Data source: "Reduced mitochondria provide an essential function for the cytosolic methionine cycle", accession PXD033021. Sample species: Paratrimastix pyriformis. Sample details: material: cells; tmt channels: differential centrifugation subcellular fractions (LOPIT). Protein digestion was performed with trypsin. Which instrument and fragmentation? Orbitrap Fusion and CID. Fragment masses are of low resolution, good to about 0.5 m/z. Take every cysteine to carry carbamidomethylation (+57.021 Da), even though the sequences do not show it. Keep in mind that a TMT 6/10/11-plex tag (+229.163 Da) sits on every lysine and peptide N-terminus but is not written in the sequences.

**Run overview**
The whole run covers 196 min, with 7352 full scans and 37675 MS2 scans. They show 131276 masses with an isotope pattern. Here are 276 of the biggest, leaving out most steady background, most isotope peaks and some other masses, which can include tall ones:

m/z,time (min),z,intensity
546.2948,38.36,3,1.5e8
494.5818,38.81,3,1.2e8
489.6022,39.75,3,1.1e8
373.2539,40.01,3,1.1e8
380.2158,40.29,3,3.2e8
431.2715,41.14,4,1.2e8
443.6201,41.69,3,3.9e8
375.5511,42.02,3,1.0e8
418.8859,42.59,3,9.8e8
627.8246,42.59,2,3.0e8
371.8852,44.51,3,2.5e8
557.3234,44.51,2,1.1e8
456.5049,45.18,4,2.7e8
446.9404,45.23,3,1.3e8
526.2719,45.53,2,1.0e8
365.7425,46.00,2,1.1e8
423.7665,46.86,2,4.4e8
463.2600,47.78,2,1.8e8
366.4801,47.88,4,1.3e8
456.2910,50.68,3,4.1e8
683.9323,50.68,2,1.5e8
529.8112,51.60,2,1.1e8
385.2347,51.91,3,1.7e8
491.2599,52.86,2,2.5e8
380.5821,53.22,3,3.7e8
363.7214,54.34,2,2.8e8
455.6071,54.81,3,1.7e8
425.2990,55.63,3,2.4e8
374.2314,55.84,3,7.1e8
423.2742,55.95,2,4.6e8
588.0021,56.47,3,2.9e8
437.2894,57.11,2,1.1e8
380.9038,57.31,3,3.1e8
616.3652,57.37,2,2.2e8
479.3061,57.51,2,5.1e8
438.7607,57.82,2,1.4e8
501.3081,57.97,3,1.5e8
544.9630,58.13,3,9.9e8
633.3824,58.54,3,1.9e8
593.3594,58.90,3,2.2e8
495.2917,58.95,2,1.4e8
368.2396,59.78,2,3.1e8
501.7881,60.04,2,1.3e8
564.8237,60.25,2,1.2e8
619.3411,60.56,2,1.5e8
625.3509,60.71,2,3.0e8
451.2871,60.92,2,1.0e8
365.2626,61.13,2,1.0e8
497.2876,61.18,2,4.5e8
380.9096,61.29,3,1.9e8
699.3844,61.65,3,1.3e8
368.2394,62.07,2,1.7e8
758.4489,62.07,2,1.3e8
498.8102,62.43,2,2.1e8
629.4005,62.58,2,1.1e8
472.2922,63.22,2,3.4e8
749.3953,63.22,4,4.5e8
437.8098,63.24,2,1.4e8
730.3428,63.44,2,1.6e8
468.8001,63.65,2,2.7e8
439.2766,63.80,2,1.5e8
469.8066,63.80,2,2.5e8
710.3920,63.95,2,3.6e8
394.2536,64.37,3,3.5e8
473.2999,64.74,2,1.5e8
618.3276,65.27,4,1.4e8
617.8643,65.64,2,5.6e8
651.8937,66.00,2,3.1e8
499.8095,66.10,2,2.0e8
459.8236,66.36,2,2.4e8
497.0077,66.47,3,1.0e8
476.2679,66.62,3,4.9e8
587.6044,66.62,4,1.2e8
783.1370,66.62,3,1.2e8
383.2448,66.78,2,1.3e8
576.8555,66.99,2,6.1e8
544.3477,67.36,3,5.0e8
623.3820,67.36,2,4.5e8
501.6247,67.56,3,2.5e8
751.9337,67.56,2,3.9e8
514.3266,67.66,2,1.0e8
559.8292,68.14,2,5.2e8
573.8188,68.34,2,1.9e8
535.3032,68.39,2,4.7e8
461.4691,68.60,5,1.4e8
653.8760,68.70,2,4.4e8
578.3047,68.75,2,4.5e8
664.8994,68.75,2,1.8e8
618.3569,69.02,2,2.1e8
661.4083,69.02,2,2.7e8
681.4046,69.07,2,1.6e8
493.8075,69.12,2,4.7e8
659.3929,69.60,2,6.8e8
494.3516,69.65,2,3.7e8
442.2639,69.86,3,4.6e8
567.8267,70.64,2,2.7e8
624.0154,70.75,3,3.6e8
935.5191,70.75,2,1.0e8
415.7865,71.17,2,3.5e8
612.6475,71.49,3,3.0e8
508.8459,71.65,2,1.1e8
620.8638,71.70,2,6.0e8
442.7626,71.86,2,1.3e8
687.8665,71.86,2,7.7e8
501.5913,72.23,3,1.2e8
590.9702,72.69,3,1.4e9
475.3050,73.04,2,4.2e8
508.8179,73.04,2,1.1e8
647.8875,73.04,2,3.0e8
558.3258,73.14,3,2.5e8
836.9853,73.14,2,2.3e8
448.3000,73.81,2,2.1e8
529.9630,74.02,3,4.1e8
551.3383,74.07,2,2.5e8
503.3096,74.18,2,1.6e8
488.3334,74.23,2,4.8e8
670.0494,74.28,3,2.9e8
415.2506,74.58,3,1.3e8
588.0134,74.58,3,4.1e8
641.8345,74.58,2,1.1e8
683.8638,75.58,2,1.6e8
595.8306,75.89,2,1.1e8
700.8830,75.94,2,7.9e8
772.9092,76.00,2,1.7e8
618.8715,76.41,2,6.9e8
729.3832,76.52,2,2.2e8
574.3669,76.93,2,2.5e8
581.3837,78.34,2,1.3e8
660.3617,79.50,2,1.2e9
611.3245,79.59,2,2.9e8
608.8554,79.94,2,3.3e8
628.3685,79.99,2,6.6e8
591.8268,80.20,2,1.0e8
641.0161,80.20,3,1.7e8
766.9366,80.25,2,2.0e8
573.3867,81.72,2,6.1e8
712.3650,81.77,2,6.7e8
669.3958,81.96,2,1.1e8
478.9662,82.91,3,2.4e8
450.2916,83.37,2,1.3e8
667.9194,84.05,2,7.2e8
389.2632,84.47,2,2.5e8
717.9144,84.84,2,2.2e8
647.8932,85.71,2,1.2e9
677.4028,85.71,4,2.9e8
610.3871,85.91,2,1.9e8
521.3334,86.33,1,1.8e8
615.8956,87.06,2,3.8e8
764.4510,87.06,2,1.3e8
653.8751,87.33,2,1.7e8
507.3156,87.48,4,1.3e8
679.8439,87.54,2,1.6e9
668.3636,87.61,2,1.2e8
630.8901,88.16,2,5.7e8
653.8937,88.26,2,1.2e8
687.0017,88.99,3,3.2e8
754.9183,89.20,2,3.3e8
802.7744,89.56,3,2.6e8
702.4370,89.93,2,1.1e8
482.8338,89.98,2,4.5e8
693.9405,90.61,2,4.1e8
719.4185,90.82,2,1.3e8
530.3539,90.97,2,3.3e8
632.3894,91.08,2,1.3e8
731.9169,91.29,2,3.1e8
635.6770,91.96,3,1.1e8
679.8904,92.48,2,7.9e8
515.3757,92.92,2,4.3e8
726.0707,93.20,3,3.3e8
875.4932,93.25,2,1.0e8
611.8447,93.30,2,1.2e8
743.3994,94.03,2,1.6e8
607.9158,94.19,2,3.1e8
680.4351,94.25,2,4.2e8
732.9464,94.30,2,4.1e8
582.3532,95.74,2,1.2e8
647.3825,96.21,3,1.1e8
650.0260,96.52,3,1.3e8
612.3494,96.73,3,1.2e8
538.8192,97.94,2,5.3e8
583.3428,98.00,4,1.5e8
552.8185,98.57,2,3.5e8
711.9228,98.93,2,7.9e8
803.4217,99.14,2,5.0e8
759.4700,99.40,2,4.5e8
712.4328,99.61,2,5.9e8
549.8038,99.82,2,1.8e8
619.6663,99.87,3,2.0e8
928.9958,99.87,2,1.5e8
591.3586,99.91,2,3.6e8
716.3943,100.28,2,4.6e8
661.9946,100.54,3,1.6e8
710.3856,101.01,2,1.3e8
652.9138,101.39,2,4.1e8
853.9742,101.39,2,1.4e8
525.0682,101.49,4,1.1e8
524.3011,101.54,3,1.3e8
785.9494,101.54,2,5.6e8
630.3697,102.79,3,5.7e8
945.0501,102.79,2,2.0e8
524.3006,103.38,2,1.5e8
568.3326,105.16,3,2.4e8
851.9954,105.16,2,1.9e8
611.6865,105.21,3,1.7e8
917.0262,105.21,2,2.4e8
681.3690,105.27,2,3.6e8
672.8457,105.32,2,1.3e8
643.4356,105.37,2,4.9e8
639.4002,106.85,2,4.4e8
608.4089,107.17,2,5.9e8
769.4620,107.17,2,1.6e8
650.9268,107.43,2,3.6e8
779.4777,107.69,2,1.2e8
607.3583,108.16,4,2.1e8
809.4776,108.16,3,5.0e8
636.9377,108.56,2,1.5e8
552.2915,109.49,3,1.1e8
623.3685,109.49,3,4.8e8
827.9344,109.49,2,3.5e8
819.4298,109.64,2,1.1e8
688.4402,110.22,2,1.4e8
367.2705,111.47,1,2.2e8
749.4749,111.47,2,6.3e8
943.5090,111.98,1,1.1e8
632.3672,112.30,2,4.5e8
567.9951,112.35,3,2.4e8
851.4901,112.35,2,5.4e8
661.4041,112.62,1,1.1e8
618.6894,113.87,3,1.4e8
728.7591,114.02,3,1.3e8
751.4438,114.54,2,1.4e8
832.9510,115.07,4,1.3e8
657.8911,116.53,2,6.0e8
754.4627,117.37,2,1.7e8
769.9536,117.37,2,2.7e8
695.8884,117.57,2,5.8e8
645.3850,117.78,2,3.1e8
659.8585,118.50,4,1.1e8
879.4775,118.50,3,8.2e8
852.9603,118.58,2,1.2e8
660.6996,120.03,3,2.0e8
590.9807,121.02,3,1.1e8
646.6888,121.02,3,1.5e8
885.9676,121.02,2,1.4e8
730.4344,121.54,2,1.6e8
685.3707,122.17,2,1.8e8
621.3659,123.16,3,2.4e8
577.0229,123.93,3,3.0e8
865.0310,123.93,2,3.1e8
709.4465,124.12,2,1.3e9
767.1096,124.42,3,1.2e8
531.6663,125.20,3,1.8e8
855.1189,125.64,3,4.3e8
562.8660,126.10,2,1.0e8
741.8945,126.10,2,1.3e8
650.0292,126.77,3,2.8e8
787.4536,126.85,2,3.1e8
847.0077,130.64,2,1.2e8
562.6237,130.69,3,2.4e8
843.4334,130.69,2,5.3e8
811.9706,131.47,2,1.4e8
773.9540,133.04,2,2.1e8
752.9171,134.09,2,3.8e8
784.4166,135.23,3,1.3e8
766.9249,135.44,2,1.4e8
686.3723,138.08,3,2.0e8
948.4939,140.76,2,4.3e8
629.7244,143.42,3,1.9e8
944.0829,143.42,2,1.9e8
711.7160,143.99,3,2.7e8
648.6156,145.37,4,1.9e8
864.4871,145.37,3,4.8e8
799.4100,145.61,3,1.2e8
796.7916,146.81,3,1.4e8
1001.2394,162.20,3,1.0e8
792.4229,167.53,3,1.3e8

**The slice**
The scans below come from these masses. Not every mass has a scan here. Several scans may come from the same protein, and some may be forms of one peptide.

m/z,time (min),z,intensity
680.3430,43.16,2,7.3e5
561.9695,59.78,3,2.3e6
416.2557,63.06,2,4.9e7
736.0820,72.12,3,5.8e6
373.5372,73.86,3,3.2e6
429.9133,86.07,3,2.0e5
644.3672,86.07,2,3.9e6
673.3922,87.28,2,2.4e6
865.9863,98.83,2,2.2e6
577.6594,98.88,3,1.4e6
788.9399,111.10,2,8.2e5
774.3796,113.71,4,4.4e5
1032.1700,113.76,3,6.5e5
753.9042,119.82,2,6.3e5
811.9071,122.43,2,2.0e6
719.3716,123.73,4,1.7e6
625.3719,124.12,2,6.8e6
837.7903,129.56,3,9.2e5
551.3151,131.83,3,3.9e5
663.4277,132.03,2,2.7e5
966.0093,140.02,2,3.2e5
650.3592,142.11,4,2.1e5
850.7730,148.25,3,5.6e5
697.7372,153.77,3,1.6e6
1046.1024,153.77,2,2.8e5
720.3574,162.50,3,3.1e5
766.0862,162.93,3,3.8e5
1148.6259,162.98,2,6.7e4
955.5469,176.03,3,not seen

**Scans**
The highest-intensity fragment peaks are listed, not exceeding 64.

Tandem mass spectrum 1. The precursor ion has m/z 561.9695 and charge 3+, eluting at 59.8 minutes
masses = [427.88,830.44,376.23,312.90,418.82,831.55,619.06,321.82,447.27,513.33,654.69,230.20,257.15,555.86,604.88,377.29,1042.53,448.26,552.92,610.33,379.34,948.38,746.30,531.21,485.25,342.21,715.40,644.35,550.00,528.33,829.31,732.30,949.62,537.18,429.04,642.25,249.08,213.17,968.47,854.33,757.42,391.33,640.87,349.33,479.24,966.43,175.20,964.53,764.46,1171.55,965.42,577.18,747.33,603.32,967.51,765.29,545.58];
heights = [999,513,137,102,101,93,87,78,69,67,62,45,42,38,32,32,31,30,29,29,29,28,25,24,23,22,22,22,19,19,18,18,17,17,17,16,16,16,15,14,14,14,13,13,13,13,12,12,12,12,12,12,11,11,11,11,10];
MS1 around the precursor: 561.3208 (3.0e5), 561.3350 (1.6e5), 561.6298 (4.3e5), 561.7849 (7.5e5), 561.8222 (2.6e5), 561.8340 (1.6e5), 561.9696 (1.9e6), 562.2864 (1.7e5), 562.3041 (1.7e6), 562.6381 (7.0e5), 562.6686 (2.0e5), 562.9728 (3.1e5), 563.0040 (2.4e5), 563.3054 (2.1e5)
Possible sequences:
- ATELADPDEHK [99%]
Marked peaks: {"376.23": "y1", "257.15": "y2++", "321.82": "y3++", "427.88": "y5++", "485.25": "y6++", "531.21": "b3", "644.35": "b4", "715.40": "b5", "830.44": "b6", "1042.53": "b8", "1171.55": "b9", "654.69": "b10++", "312.90": "y3-H2O++", "418.82": "y5-H2O++", "377.29": "y1 iso1", "831.55": "b6 iso1"}

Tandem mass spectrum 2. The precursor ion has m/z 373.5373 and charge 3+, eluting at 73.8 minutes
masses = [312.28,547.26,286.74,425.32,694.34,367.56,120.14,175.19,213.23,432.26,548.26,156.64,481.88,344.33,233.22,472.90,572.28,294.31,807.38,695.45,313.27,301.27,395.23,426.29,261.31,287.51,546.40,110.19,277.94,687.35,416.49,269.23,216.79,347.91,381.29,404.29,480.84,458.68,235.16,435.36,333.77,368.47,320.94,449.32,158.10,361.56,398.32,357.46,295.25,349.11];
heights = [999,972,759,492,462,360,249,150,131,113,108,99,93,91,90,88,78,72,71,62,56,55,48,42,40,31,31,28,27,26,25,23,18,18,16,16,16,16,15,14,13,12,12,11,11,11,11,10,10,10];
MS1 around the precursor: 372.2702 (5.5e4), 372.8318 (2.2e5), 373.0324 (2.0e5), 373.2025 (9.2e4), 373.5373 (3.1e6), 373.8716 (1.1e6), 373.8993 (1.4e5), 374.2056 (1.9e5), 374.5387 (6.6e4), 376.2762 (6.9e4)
Possible sequences:
- AMDFLHR [99%]
Marked peaks: {"175.19": "y1", "312.28": "y2", "156.64": "y2++", "425.32": "y3", "213.23": "y3++", "572.28": "y4", "286.74": "y4++", "687.35": "y5", "344.33": "y5++", "301.27": "b1", "432.26": "b2", "547.26": "b3", "694.34": "b4", "807.38": "b5", "472.90": "b6++", "294.31": "y2-H2O", "395.23": "b5-H2O++", "367.56": "precursor-H2O+++", "110.19": "imm H", "120.14": "imm F", "426.29": "y3 iso1", "548.26": "b3 iso1", "695.45": "b4 iso1"}

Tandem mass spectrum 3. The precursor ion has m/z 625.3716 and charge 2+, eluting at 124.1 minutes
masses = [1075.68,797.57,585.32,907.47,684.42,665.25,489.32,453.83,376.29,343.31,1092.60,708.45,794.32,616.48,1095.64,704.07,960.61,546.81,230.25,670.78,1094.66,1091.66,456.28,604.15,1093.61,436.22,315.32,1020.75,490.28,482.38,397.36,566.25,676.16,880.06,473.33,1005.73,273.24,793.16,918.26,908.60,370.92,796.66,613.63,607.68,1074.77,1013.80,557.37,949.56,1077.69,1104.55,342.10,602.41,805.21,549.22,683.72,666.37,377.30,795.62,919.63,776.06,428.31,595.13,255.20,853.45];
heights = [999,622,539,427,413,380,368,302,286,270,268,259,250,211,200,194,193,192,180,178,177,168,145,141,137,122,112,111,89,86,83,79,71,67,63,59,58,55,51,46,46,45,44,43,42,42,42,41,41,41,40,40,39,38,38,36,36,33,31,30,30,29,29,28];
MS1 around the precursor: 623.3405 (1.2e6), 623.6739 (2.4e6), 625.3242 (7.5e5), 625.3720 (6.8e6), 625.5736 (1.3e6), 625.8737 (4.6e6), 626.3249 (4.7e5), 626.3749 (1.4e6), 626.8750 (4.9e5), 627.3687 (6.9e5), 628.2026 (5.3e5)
Possible sequences:
- LLEVLYDR [99%]
Marked peaks: {"566.25": "y4", "665.25": "y5", "794.32": "y6", "907.47": "y7", "343.31": "b1", "456.28": "b2", "585.32": "b3", "684.42": "b4", "797.57": "b5", "960.61": "b6", "1075.68": "b7", "273.24": "y2-NH3", "436.22": "y3-NH3", "549.22": "y4-NH3", "315.32": "a1", "428.31": "a2", "557.37": "a3", "616.48": "precursor-H2O++", "908.60": "y7 iso1"}

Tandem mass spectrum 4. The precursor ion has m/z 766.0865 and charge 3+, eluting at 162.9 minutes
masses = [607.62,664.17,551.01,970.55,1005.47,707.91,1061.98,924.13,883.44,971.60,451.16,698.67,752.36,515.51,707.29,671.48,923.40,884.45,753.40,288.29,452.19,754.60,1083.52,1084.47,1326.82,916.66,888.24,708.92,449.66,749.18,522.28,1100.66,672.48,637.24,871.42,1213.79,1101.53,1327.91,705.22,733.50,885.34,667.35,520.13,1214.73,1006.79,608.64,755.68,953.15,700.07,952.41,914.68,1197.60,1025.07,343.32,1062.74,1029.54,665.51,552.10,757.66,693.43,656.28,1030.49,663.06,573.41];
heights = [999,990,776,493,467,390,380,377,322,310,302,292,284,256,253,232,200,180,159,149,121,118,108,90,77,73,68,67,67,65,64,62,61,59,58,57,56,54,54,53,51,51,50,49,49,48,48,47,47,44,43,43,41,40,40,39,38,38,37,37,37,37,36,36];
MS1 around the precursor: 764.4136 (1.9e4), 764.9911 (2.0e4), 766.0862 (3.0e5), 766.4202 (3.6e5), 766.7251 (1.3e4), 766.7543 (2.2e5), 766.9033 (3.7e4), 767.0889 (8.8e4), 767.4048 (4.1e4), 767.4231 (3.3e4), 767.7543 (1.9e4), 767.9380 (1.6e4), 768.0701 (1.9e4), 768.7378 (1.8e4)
Possible sequences:
- ITGAVTSGLALLSMDDAYIR [99%]
Marked peaks: {"288.29": "y2", "451.16": "y3", "522.28": "y4", "637.24": "y5", "752.36": "y6", "883.44": "y7", "970.55": "y8", "1083.52": "y9", "343.32": "b1", "671.48": "b5", "916.66": "b8", "1029.54": "b9", "515.51": "b9++", "1100.66": "b10", "551.01": "b10++", "1213.79": "b11", "607.62": "b11++", "1326.82": "b12", "664.17": "b12++", "707.91": "b13++", "888.24": "b16++", "923.40": "b17++", "1005.47": "b18++", "1061.98": "b19++", "952.41": "y8-H2O", "698.67": "b13-H2O++", "452.19": "y3 iso1", "672.48": "b5 iso1", "753.40": "y6 iso1", "884.45": "y7 iso1", "971.60": "y8 iso1", "1084.47": "y9 iso1", "1214.73": "b11 iso1", "1327.91": "b12 iso1"}

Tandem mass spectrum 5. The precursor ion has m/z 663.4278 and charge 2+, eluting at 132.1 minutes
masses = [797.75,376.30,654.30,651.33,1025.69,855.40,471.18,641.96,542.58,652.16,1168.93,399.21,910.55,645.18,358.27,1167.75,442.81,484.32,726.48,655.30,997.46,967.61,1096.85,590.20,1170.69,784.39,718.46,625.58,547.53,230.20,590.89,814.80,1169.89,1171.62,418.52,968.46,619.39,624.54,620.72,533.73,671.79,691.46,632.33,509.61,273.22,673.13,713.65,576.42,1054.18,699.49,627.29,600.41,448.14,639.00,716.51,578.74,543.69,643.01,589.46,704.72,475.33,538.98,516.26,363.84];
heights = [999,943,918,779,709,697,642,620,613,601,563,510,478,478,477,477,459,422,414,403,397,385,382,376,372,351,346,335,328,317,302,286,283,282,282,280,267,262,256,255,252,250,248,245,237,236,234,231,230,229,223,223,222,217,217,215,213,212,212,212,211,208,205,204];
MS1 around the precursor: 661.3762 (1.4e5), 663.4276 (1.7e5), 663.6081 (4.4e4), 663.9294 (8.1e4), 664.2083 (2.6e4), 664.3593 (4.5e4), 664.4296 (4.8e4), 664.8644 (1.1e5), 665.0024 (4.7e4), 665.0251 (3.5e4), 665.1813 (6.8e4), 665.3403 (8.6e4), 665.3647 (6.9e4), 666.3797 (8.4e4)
Possible sequences:
- AGLALAALGLAR [99%]
Marked peaks: {"600.41": "y6", "784.39": "y8", "855.40": "y9", "1025.69": "y11", "358.27": "b2", "471.18": "b3", "542.58": "b4", "726.48": "b6", "910.55": "b8", "967.61": "b9", "273.22": "a1", "654.30": "precursor-H2O++", "543.69": "b4 iso1"}

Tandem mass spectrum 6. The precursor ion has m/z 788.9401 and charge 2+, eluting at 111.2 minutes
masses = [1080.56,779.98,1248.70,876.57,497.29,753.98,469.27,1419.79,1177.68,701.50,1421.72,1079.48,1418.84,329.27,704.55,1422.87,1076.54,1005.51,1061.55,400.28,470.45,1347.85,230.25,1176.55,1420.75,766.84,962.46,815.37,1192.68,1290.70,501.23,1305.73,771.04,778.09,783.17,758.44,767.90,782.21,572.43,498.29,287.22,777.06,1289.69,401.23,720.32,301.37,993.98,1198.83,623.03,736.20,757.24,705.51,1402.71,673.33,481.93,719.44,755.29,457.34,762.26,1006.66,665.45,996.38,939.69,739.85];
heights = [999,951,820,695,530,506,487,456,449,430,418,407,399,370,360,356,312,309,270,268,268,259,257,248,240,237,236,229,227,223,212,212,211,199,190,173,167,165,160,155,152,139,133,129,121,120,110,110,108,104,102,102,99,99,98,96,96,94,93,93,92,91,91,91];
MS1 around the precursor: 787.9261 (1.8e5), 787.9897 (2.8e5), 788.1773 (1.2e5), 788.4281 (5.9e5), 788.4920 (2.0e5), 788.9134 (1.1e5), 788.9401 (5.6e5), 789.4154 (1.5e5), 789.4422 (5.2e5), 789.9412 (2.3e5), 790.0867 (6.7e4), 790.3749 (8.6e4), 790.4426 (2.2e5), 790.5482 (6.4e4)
Possible sequences:
- VATAEGGFVMLPR [99%]
Marked peaks: {"876.57": "y8", "1005.51": "y9", "1076.54": "y10", "1177.68": "y11", "1248.70": "y12", "329.27": "b1", "400.28": "b2", "501.23": "b3", "572.43": "b4", "701.50": "b5", "758.44": "b6", "815.37": "b7", "962.46": "b8", "1061.55": "b9", "1192.68": "b10", "1305.73": "b11", "1402.71": "b12", "301.37": "a1", "779.98": "precursor-H2O++", "1006.66": "y9 iso1"}

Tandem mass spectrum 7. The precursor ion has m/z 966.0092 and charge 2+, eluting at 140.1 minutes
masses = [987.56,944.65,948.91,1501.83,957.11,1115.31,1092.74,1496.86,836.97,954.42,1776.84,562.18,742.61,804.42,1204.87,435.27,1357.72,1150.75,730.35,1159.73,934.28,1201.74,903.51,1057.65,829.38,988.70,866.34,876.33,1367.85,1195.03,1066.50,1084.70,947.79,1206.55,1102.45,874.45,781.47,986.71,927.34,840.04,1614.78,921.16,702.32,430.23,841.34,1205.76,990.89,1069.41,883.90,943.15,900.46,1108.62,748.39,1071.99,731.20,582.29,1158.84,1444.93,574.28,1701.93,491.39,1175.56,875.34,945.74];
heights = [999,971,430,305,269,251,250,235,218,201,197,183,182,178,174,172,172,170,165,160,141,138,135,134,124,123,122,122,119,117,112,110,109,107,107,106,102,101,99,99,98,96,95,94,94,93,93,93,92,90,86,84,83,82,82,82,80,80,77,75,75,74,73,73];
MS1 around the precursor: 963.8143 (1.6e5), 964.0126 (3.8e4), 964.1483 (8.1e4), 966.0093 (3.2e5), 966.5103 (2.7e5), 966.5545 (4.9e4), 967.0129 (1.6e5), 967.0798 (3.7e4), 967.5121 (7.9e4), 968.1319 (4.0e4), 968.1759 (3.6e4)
Possible sequences:
- SLGSGVVDLFYEPYR [99%]
Marked peaks: {"435.27": "y3", "874.45": "y6", "987.56": "y7", "1102.45": "y8", "1201.74": "y9", "1357.72": "y11", "1444.93": "y12", "1501.83": "y13", "1614.78": "y14", "430.23": "b2", "574.28": "b4", "730.35": "b6", "944.65": "b8", "1057.65": "b9", "1204.87": "b10", "1367.85": "b11", "1496.86": "b12", "742.61": "y13-H2O++", "957.11": "precursor-H2O++", "731.20": "b6 iso1", "875.34": "y6 iso1", "945.74": "b8 iso1", "988.70": "y7 iso1", "1205.76": "b10 iso1"}

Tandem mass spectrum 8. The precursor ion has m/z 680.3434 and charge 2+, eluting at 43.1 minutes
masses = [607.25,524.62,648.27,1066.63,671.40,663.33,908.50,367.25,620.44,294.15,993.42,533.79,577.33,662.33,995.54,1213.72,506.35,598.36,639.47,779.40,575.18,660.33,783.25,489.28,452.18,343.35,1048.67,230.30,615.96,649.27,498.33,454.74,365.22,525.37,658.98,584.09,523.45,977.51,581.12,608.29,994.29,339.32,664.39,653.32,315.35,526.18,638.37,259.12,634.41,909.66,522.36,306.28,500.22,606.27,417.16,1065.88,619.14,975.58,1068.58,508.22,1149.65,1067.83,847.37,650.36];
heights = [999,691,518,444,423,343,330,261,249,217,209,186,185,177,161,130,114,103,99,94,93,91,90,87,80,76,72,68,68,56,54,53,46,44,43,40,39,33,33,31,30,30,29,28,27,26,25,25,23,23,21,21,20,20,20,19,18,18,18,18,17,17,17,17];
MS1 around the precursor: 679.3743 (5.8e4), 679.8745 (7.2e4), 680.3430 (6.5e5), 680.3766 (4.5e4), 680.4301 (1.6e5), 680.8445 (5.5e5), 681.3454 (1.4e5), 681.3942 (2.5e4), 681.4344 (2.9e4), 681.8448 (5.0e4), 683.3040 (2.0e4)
Possible sequences: unknown

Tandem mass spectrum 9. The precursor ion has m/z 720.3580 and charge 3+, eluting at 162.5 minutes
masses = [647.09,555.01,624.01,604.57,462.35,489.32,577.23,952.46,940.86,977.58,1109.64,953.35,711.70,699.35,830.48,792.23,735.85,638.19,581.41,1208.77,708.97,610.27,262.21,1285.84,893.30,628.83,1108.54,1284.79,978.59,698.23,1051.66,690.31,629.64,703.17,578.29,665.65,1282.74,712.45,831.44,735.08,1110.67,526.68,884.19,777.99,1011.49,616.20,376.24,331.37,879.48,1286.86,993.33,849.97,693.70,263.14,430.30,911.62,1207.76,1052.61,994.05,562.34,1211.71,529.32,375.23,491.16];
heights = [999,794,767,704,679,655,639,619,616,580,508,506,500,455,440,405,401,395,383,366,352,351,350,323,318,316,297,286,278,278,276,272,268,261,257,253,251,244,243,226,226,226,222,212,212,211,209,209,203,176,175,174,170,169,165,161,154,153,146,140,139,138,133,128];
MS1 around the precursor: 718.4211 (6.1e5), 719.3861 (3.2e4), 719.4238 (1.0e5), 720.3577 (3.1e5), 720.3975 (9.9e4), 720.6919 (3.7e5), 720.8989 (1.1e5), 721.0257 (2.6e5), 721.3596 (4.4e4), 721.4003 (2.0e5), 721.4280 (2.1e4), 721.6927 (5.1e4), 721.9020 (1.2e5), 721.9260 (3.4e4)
Possible sequences:
- IADSVDFMVDM[+15.9949]IDSLSR [99%]
Marked peaks: {"262.21": "y2", "375.23": "y3", "462.35": "y4", "577.23": "y5", "690.31": "y6", "952.46": "y8", "1051.66": "y9", "526.68": "y9++", "665.65": "y11++", "529.32": "b3", "830.48": "b6", "977.58": "b7", "1108.54": "b8", "555.01": "b8++", "1207.76": "b9", "604.57": "b9++", "792.23": "b12++", "893.30": "b14++", "993.33": "b16++", "884.19": "b14-H2O++", "578.29": "y5 iso1", "831.44": "b6 iso1", "978.59": "b7 iso1", "1052.61": "y9 iso1"}

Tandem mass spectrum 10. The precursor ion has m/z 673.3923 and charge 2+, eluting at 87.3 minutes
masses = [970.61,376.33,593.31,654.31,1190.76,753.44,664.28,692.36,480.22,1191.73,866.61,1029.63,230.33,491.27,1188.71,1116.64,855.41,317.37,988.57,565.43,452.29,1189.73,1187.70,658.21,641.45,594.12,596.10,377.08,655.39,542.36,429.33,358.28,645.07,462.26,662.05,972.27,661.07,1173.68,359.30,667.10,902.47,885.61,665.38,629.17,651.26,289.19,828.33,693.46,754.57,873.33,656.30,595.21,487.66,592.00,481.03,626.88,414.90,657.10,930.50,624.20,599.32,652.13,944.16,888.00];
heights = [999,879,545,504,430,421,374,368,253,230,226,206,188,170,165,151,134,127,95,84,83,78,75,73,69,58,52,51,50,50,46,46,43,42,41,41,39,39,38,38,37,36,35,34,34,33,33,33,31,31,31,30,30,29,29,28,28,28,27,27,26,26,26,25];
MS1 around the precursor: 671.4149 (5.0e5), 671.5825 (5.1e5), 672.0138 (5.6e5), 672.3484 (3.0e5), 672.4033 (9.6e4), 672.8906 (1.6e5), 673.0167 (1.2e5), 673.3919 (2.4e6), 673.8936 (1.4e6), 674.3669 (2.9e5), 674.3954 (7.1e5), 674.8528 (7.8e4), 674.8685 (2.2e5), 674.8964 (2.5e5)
Possible sequences:
- SYLVYDK [99%]
Marked peaks: {"376.33": "y1", "491.27": "y2", "654.31": "y3", "753.44": "y4", "866.61": "y5", "1029.63": "y6", "317.37": "b1", "480.22": "b2", "593.31": "b3", "692.36": "b4", "855.41": "b5", "970.61": "b6", "358.28": "y1-H2O", "462.26": "b2-H2O", "289.19": "a1", "452.29": "a2", "565.43": "a3", "664.28": "precursor-H2O++", "481.03": "b2 iso1", "594.12": "b3 iso1", "655.39": "y3 iso1", "693.46": "b4 iso1", "754.57": "y4 iso1"}

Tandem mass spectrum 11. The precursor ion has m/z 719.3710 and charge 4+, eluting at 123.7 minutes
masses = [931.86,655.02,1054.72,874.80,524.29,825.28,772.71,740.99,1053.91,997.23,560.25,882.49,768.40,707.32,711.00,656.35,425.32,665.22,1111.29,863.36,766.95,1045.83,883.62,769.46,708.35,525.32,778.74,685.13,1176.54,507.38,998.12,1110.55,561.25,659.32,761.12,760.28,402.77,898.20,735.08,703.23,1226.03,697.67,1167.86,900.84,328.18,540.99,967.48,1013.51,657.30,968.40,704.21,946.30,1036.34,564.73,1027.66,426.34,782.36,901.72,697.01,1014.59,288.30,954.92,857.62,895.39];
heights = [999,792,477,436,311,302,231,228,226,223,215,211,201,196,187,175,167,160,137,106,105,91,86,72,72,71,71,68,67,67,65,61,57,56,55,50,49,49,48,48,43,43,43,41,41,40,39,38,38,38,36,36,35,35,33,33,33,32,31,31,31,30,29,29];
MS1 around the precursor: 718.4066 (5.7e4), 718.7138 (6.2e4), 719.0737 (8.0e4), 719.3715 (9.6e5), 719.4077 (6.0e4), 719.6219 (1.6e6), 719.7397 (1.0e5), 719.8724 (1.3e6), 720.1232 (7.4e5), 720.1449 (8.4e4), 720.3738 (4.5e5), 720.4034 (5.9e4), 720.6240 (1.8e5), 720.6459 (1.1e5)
Possible sequences:
- TGGDFPYLARPDEVNMNIMVHLR [99%]
Marked peaks: {"288.30": "y2", "425.32": "y3", "524.29": "y4", "328.18": "y5++", "768.40": "y6", "882.49": "y7", "1013.51": "y8", "772.71": "y19+++", "560.25": "b4", "707.32": "b5", "967.48": "b7", "760.28": "b12++", "825.28": "b13++", "874.80": "b14++", "931.86": "b15++", "997.23": "b16++", "1053.91": "b17++", "863.36": "b21+++", "426.34": "y3 iso1", "525.32": "y4 iso1", "561.25": "b4 iso1", "708.35": "b5 iso1", "769.46": "y6 iso1", "883.62": "y7 iso1"}

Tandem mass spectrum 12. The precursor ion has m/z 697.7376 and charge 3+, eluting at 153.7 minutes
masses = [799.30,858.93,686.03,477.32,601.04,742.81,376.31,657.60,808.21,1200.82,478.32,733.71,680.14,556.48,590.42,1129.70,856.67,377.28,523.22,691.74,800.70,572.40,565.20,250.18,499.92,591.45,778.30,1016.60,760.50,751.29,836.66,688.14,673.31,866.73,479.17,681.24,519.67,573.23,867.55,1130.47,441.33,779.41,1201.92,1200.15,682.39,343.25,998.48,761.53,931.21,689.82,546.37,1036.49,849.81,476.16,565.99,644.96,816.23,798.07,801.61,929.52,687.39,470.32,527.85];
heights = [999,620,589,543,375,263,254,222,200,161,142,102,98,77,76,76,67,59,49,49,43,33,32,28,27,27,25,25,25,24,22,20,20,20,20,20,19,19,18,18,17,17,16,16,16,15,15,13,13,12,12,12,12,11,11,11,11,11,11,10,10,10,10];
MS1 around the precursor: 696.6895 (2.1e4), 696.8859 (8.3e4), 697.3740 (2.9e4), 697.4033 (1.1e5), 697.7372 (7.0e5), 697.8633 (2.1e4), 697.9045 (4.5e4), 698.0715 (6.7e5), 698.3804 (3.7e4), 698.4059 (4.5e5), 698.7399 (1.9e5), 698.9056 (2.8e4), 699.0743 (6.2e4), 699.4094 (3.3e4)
Possible sequences:
- LDDDQLSLALSTLTK [99%]
Marked peaks: {"376.31": "y1", "477.32": "y2", "590.42": "y3", "1016.60": "b7", "1129.70": "b8", "1200.82": "b9", "601.04": "b9++", "657.60": "b10++", "808.21": "b13++", "858.93": "b14++", "572.40": "y3-H2O", "499.92": "b7-H2O++", "799.30": "b13-H2O++ or b5-NH3", "377.28": "y1 iso1", "478.32": "y2 iso1", "591.45": "y3 iso1", "1201.92": "b9 iso1"}

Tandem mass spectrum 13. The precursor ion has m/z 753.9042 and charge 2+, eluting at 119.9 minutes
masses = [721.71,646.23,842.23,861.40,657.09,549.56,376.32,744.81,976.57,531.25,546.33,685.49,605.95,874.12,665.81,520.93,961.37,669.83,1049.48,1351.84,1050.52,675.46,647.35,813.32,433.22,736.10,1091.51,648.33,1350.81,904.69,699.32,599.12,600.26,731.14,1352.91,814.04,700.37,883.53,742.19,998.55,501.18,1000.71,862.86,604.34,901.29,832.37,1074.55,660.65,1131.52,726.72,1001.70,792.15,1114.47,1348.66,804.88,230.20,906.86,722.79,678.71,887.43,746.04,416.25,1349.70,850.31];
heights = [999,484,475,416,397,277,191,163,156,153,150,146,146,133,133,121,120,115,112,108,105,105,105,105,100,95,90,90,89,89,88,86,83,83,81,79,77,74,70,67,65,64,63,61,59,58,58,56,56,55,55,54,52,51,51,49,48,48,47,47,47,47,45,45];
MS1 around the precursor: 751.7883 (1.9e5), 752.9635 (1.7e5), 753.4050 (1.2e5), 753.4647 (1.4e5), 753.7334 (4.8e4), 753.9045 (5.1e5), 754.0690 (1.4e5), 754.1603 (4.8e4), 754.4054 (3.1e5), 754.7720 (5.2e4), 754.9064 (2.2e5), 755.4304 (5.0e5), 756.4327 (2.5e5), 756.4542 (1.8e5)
Possible sequences:
- WDDWEIGK [99%]
Marked peaks: {"376.32": "y1", "433.22": "y2", "546.33": "y3", "675.46": "y4", "861.40": "y5", "976.57": "y6", "1091.51": "y7", "531.25": "b2", "646.23": "b3", "832.37": "b4", "961.37": "b5", "1131.52": "b7", "1114.47": "b7-NH3", "744.81": "precursor-H2O++", "647.35": "b3 iso1"}

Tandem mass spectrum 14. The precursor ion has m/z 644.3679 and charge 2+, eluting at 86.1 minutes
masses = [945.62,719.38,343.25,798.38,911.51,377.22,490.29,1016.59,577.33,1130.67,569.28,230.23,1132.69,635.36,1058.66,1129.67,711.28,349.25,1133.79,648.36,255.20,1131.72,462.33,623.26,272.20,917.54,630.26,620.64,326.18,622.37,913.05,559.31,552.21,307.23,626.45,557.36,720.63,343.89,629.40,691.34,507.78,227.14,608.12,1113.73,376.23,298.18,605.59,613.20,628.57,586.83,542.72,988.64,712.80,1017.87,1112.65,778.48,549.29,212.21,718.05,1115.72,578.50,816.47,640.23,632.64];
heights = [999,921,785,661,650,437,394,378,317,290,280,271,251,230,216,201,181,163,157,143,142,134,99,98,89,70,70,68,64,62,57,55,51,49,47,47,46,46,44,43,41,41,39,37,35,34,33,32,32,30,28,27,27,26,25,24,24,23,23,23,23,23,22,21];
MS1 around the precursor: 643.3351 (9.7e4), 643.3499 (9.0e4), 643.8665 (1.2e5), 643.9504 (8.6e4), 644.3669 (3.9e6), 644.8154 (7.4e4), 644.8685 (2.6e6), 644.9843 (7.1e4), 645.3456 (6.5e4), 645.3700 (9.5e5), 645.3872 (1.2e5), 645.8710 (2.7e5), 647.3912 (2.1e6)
Possible sequences:
- FLSAAPEAPR [99%]
Marked peaks: {"272.20": "y2", "343.25": "y3", "569.28": "y5", "640.23": "y6", "711.28": "y7", "798.38": "y8", "911.51": "y9", "377.22": "b1", "490.29": "b2", "577.33": "b3", "648.36": "b4", "719.38": "b5", "816.47": "b6", "945.62": "b7", "1016.59": "b8", "1113.73": "b9", "255.20": "y2-NH3", "326.18": "y3-NH3", "552.21": "y5-NH3", "622.37": "y6-H2O", "623.26": "y6-NH3", "559.31": "b3-H2O", "349.25": "a1", "462.33": "a2", "549.29": "a3", "917.54": "a7", "635.36": "precursor-H2O++", "578.50": "b3 iso1"}

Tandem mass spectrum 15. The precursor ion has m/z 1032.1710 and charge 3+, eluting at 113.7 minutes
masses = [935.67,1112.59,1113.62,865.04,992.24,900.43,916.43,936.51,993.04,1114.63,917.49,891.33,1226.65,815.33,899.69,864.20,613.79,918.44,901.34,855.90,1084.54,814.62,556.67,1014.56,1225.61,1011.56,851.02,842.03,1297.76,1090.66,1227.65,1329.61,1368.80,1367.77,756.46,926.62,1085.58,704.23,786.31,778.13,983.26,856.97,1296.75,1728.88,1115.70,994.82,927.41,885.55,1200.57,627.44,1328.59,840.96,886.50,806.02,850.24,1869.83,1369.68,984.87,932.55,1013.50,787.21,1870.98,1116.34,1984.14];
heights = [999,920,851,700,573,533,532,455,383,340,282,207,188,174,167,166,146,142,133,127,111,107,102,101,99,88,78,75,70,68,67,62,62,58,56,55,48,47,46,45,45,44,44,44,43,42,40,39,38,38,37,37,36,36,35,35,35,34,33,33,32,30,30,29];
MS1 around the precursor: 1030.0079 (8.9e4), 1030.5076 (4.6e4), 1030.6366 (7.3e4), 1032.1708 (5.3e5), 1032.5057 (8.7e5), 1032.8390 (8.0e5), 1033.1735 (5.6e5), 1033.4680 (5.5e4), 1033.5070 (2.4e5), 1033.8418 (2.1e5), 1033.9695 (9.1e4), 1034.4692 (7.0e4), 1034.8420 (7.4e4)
Possible sequences:
- GPTAAEEQADEQDGVAALPVPDGIQCAR [90%]
Marked peaks: {"704.23": "y6", "916.43": "y8", "1112.59": "y10", "556.67": "y10++", "1225.61": "y11", "613.79": "y11++", "1367.77": "y13", "627.44": "b5", "756.46": "b6", "885.55": "b7", "1013.50": "b8", "1084.54": "b9", "1328.59": "b11", "815.33": "b14++", "864.20": "b15++", "899.69": "b16++", "1869.83": "b17", "935.67": "b17++", "992.24": "b18++", "806.02": "b14-H2O++", "926.62": "b17-H2O++", "891.33": "b16-H2O++ or b16-NH3++", "917.49": "y8 iso1", "1085.58": "b9 iso1", "1870.98": "b17 iso1"}

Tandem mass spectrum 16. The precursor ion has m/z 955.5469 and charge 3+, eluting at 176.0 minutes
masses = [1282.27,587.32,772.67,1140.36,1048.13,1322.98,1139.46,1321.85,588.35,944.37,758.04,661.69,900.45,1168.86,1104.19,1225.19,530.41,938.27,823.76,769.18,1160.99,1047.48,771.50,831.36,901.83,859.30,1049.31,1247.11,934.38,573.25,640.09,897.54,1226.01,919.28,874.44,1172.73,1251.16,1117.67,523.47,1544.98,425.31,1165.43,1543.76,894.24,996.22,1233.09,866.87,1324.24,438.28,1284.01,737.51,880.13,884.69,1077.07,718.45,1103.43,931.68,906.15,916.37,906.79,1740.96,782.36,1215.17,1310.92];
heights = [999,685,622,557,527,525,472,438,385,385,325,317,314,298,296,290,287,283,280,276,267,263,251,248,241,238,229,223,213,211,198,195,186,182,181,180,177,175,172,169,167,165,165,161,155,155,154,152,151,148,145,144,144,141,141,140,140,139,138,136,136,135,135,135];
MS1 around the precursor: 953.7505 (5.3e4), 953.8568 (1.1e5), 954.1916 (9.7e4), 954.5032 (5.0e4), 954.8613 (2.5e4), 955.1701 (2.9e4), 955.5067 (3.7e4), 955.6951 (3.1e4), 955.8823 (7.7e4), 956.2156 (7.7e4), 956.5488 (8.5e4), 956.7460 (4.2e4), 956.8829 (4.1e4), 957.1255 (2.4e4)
Possible sequences:
- LAIQNDLM[+15.9949]GTQLPVLQLLAGQVGAR [90%]
Marked peaks: {"530.41": "y5", "587.32": "y6", "771.50": "y8", "1321.85": "y13", "661.69": "y13++", "782.36": "y15++", "934.38": "y18++", "1543.76": "b12", "772.67": "b12++", "1104.19": "b18++", "1139.46": "b19++", "823.76": "y16-H2O++", "884.69": "y9 or b6"}

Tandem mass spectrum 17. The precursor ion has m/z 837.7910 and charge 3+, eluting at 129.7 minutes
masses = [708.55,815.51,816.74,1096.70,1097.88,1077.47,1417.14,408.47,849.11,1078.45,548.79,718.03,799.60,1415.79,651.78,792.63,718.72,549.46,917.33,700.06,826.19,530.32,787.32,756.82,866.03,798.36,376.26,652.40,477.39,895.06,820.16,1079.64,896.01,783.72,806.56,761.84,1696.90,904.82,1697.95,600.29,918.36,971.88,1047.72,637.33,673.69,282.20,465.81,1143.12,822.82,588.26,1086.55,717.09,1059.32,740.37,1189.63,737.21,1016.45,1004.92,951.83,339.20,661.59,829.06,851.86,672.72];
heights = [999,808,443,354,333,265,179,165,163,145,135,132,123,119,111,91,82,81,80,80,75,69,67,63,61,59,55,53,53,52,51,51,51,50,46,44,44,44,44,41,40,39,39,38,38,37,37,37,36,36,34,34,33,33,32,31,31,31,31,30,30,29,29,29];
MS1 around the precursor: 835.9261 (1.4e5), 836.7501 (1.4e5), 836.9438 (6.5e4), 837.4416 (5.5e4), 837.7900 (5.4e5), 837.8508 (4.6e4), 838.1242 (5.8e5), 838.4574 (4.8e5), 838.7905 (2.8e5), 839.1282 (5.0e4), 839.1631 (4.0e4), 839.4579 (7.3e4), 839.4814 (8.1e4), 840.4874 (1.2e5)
Possible sequences:
- DADEGVTCPQLPAIPQLTK [99%]
Marked peaks: {"376.26": "y1", "477.39": "y2", "815.51": "y5", "408.47": "y5++", "1096.70": "y8", "548.79": "y8++", "718.03": "y11++", "917.33": "b7", "1077.47": "b8", "651.78": "b10++", "1415.79": "b11", "708.55": "b11++", "756.82": "b12++", "792.63": "b13++", "1696.90": "b14", "918.36": "b7 iso1", "1078.45": "b8 iso1", "1697.95": "b14 iso1"}

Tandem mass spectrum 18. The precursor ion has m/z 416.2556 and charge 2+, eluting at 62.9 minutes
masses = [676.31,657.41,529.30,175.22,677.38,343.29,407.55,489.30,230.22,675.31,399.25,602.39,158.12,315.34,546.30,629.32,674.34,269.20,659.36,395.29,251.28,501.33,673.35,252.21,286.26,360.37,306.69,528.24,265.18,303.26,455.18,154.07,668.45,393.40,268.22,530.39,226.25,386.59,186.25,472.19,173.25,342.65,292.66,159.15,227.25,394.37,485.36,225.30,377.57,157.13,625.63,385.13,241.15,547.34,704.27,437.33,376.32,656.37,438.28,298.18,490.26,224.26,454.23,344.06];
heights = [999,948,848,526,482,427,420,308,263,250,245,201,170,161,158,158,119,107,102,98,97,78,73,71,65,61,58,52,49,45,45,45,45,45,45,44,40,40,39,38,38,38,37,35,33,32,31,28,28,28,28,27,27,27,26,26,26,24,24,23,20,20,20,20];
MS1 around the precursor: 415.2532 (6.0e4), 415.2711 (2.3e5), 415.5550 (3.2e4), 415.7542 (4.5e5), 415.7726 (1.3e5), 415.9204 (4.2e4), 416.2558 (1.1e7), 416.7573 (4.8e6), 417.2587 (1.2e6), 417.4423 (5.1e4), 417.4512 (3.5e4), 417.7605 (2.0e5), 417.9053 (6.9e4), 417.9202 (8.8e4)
Possible sequences: none found

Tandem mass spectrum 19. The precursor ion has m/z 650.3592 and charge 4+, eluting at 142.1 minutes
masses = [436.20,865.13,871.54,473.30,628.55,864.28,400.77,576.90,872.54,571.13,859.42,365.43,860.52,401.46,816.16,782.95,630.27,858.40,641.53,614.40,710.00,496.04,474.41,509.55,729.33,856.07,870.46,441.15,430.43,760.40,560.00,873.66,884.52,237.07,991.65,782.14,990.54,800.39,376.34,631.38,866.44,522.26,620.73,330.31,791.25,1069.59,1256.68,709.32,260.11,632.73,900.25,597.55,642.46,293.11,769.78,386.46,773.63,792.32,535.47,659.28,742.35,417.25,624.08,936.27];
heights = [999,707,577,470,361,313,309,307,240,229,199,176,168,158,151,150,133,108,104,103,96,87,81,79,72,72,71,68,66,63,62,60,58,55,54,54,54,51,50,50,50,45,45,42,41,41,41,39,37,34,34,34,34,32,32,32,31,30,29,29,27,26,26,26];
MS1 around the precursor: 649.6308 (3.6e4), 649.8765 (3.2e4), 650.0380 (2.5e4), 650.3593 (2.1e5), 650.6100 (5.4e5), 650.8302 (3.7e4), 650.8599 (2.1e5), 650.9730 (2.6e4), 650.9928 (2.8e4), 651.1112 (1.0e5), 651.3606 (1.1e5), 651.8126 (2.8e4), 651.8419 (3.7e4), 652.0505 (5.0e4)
Possible sequences:
- GVPFVAAPPAGTESAFPNWPK [99%]
Marked peaks: {"376.34": "y1", "473.30": "y2", "237.07": "y2++", "659.28": "y3", "330.31": "y3++", "870.46": "y5", "816.16": "y13++", "864.28": "y14++", "630.27": "b4", "729.33": "b5", "365.43": "b5++", "800.39": "b6", "400.77": "b6++", "871.54": "b7", "865.13": "b16++", "436.20": "b7++ or y5++", "474.41": "y2 iso1", "631.38": "b4 iso1", "872.54": "b7 iso1"}

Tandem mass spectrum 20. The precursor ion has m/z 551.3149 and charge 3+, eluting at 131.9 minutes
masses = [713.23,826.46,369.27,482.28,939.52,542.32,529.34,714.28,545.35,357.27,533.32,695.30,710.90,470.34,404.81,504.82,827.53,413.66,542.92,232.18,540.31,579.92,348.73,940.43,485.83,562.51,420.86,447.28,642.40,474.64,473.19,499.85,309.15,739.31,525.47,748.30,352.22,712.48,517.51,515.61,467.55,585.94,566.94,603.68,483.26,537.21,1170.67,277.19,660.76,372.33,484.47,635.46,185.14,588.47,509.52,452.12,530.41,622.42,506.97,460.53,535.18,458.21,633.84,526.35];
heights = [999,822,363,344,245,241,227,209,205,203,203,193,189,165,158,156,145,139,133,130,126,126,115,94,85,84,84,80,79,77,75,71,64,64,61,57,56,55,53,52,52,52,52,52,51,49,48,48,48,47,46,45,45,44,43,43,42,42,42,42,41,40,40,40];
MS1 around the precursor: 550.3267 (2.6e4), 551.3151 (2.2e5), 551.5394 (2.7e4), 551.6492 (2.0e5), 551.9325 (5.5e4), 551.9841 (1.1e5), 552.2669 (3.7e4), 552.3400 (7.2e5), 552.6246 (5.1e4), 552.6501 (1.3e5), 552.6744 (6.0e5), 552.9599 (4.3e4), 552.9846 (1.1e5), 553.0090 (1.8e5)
Possible sequences:
- WLPSLLCALHGR [99%]
Marked peaks: {"232.18": "y2", "369.27": "y3", "185.14": "y3++", "482.28": "y4", "277.19": "y5++", "713.23": "y6", "357.27": "y6++", "939.52": "y8", "562.51": "y10++", "529.34": "b2", "1170.67": "b8", "585.94": "b8++", "642.40": "b9++", "710.90": "b10++", "352.22": "y3-NH3", "504.82": "y9-H2O++", "470.34": "y8++ or b6++", "826.46": "y7 or b5", "545.35": "precursor-H2O+++", "483.26": "y4 iso1", "530.41": "b2 iso1", "714.28": "y6 iso1", "940.43": "y8 iso1"}

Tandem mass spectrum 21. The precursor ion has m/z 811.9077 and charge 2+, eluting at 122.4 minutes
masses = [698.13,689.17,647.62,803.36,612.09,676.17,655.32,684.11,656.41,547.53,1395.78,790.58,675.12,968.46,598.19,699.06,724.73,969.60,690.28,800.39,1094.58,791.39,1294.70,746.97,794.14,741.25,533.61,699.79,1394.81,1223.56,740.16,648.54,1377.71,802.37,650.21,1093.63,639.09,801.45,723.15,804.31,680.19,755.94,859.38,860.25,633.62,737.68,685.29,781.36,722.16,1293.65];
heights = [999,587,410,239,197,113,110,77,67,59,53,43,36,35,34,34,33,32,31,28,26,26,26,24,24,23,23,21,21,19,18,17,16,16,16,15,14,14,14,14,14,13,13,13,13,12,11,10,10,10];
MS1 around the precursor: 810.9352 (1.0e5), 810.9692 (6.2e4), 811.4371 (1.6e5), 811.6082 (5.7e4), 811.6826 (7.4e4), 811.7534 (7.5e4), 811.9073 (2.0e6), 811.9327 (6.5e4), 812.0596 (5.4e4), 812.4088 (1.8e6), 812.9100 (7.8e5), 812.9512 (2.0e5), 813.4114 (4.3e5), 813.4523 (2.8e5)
Possible sequences:
- YFDFGPHEATPL [98%]
Marked peaks: {"968.46": "y9", "655.32": "b3", "612.09": "b8++", "647.62": "b9++", "1394.81": "b10", "698.13": "b10++", "689.17": "b10-H2O++"}

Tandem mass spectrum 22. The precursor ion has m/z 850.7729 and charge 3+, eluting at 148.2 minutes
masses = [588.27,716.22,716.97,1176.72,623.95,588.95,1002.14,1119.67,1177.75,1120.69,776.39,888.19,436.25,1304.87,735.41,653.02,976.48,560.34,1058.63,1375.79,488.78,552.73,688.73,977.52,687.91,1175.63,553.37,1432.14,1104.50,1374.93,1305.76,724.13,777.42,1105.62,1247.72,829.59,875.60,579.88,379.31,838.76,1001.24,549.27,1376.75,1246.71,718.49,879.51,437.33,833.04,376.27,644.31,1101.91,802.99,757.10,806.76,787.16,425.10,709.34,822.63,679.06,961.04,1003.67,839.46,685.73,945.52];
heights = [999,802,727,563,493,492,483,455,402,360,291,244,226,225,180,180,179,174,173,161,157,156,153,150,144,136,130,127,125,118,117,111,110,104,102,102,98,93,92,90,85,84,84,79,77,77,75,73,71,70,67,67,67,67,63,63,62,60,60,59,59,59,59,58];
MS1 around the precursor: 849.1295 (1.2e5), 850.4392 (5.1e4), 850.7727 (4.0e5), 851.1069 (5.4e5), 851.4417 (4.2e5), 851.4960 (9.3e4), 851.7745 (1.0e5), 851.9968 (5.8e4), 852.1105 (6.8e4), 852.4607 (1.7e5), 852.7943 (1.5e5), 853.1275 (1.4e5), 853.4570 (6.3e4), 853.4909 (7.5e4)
Possible sequences:
- MVDCLQQAAQGPFVNLLSSSR [99%]
Marked peaks: {"436.25": "y4", "549.27": "y5", "776.39": "y7", "875.60": "y8", "1119.67": "y10", "560.34": "y10++", "1176.72": "y11", "588.95": "y11++", "1304.87": "y12", "653.02": "y12++", "1375.79": "y13", "688.73": "y13++", "724.13": "y14++", "735.41": "b4", "976.48": "b6", "488.78": "b6++", "1104.50": "b7", "1175.63": "b8", "1246.71": "b9", "623.95": "b9++", "687.91": "b10++", "716.22": "b11++", "838.76": "b13++", "888.19": "b14++", "1101.91": "b18++", "579.88": "y11-H2O++", "679.06": "b10-H2O++", "829.59": "b13-H2O++", "437.33": "y4 iso1", "777.42": "y7 iso1", "1105.62": "b7 iso1", "1120.69": "y10 iso1", "1177.75": "y11 iso1", "1305.76": "y12 iso1", "1376.75": "y13 iso1"}

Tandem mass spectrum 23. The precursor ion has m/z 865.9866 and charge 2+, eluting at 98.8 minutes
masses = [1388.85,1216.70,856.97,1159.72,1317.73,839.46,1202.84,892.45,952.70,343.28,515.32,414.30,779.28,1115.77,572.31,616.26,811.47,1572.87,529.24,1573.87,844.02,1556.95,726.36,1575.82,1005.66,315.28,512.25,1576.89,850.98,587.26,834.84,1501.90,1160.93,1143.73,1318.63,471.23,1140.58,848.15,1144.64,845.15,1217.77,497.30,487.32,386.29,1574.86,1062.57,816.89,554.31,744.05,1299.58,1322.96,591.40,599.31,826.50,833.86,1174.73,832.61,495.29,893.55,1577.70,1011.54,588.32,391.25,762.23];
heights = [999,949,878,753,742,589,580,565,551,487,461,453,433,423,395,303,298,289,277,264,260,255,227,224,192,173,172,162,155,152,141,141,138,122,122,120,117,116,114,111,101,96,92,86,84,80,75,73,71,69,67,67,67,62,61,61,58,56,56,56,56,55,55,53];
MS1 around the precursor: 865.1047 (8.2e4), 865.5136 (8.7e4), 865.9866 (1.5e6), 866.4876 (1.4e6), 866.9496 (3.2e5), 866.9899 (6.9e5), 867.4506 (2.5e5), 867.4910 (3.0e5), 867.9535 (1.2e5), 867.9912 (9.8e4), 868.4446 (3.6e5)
Possible sequences:
- LATGPGIIYSPQER [99%]
Marked peaks: {"529.24": "y4", "616.26": "y5", "779.28": "y6", "892.45": "y7", "1005.66": "y8", "1062.57": "y9", "1159.72": "y10", "1216.70": "y11", "1317.73": "y12", "1388.85": "y13", "343.28": "b1", "414.30": "b2", "515.32": "b3", "572.31": "b4", "726.36": "b6", "839.46": "b7", "952.70": "b8", "1115.77": "b9", "1202.84": "b10", "1556.95": "b13", "512.25": "y4-NH3", "599.31": "y5-NH3", "762.23": "y6-NH3", "497.30": "b3-H2O", "554.31": "b4-H2O", "315.28": "a1", "386.29": "a2", "487.32": "a3", "811.47": "a7", "1174.73": "a10", "856.97": "precursor-H2O++", "893.55": "y7 iso1", "1217.77": "y11 iso1", "1318.63": "y12 iso1"}

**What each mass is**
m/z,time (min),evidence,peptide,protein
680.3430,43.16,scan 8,unassigned,-
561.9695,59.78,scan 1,ATELADPDEHK,THO complex subunitTHOC2 C-terminal domain-containing protein (A0ABQ8U8X3)
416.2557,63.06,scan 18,unassigned,-
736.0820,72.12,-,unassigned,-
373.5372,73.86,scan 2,AMDFLHR,MAPK/MAK/MRK overlapping kinase (A0ABQ8UVT8)
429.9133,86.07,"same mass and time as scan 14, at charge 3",FLSAAPEAPR,VPS13-like middle region domain-containing protein (A0ABQ8UDX8)
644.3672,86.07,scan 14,FLSAAPEAPR,VPS13-like middle region domain-containing protein (A0ABQ8UDX8)
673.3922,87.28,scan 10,SYLVYDK,THO complex subunitTHOC2 C-terminal domain-containing protein (A0ABQ8U8X3)
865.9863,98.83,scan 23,LATGPGIIYSPQER,Membrane-associated apoptosis protein (A0ABQ8UUG7)
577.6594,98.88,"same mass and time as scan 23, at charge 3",LATGPGIIYSPQER,Membrane-associated apoptosis protein (A0ABQ8UUG7)
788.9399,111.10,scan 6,VATAEGGFVMLPR,Vacuolar protein sorting-associated protein 13a (A0ABQ8UEC9)
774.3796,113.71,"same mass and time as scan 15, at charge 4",GPTAAEEQADEQDGVAALPVPDGIQCAR,VPS13-like middle region domain-containing protein (A0ABQ8UDX8)
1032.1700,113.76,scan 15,GPTAAEEQADEQDGVAALPVPDGIQCAR,VPS13-like middle region domain-containing protein (A0ABQ8UDX8)
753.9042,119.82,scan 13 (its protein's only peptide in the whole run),WDDWEIGK,AmmeMemoRadiSam system protein A (A0ABQ8UG85) (rests on one peptide)
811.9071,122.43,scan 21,YFDFGPHEATPL,Maspardin (A0ABQ8UPT6)
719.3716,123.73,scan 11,TGGDFPYLARPDEVNMNIMVHLR,Maspardin (A0ABQ8UPT6)
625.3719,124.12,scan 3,LLEVLYDR,MAPK/MAK/MRK overlapping kinase (A0ABQ8UVT8)
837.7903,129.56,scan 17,DADEGVTCPQLPAIPQLTK,MAPK/MAK/MRK overlapping kinase (A0ABQ8UVT8)
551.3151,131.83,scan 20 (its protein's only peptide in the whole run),WLPSLLCALHGR,Autophagy-related protein 7 (A0ABQ8UU37) (rests on one peptide)
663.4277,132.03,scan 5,AGLALAALGLAR,Membrane-associated apoptosis protein (A0ABQ8UUG7)
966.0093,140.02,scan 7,SLGSGVVDLFYEPYR,Vacuolar protein sorting-associated protein 13a (A0ABQ8UEC9)
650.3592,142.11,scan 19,GVPFVAAPPAGTESAFPNWPK,Membrane-associated apoptosis protein (A0ABQ8UUG7)
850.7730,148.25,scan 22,MVDCLQQAAQGPFVNLLSSSR,VPS13-like middle region domain-containing protein (A0ABQ8UDX8)
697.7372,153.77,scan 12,LDDDQLSLALSTLTK,VPS13-like middle region domain-containing protein (A0ABQ8UDX8)
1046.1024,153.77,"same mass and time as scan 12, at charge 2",LDDDQLSLALSTLTK,VPS13-like middle region domain-containing protein (A0ABQ8UDX8)
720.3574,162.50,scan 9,IADSVDFMVDM[+15.9949]IDSLSR,Maspardin (A0ABQ8UPT6)
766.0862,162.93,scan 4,ITGAVTSGLALLSMDDAYIR,Vacuolar protein sorting-associated protein 13a (A0ABQ8UEC9)
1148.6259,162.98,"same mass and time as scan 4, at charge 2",ITGAVTSGLALLSMDDAYIR,Vacuolar protein sorting-associated protein 13a (A0ABQ8UEC9)
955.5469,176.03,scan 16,LAIQNDLM[+15.9949]GTQLPVLQLLAGQVGAR,Vacuolar protein sorting-associated protein 13a (A0ABQ8UEC9)

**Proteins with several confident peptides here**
- Scans 1 and 10: 2 peptides of THO complex subunitTHOC2 C-terminal domain-containing protein (PAPYR_12303, A0ABQ8U8X3). These scans cover residues 53-59 and 105-115 of its 370 residues.
- Scans 2, 3 and 17: 3 peptides of MAPK/MAK/MRK overlapping kinase (PAPYR_1548, A0ABQ8UVT8). These scans cover residues 66-73, 115-121 and 412-430 of its 570 residues.
- Scans 4, 6, 7 and 16: 4 peptides of Vacuolar protein sorting-associated protein 13a (PAPYR_9288, A0ABQ8UEC9). These scans cover residues 223-235, 261-285, 2114-2128 and 2163-2182 of its 2468 residues.
- Scans 5, 19 and 23: 3 peptides of Membrane-associated apoptosis protein (PAPYR_1946, A0ABQ8UUG7). These scans cover residues 390-401, 774-794 and 1066-1079 of its 1672 residues.
- Scans 9, 11 and 21: 3 peptides of Maspardin (PAPYR_4260, A0ABQ8UPT6). These scans cover residues 43-54, 181-197 and 256-278 of its 386 residues.
- Scans 12, 14, 15 and 22: 4 peptides of VPS13-like middle region domain-containing protein (PAPYR_8520, A0ABQ8UDX8). These scans cover residues 122-142, 158-185, 191-200 and 757-771 of its 1712 residues.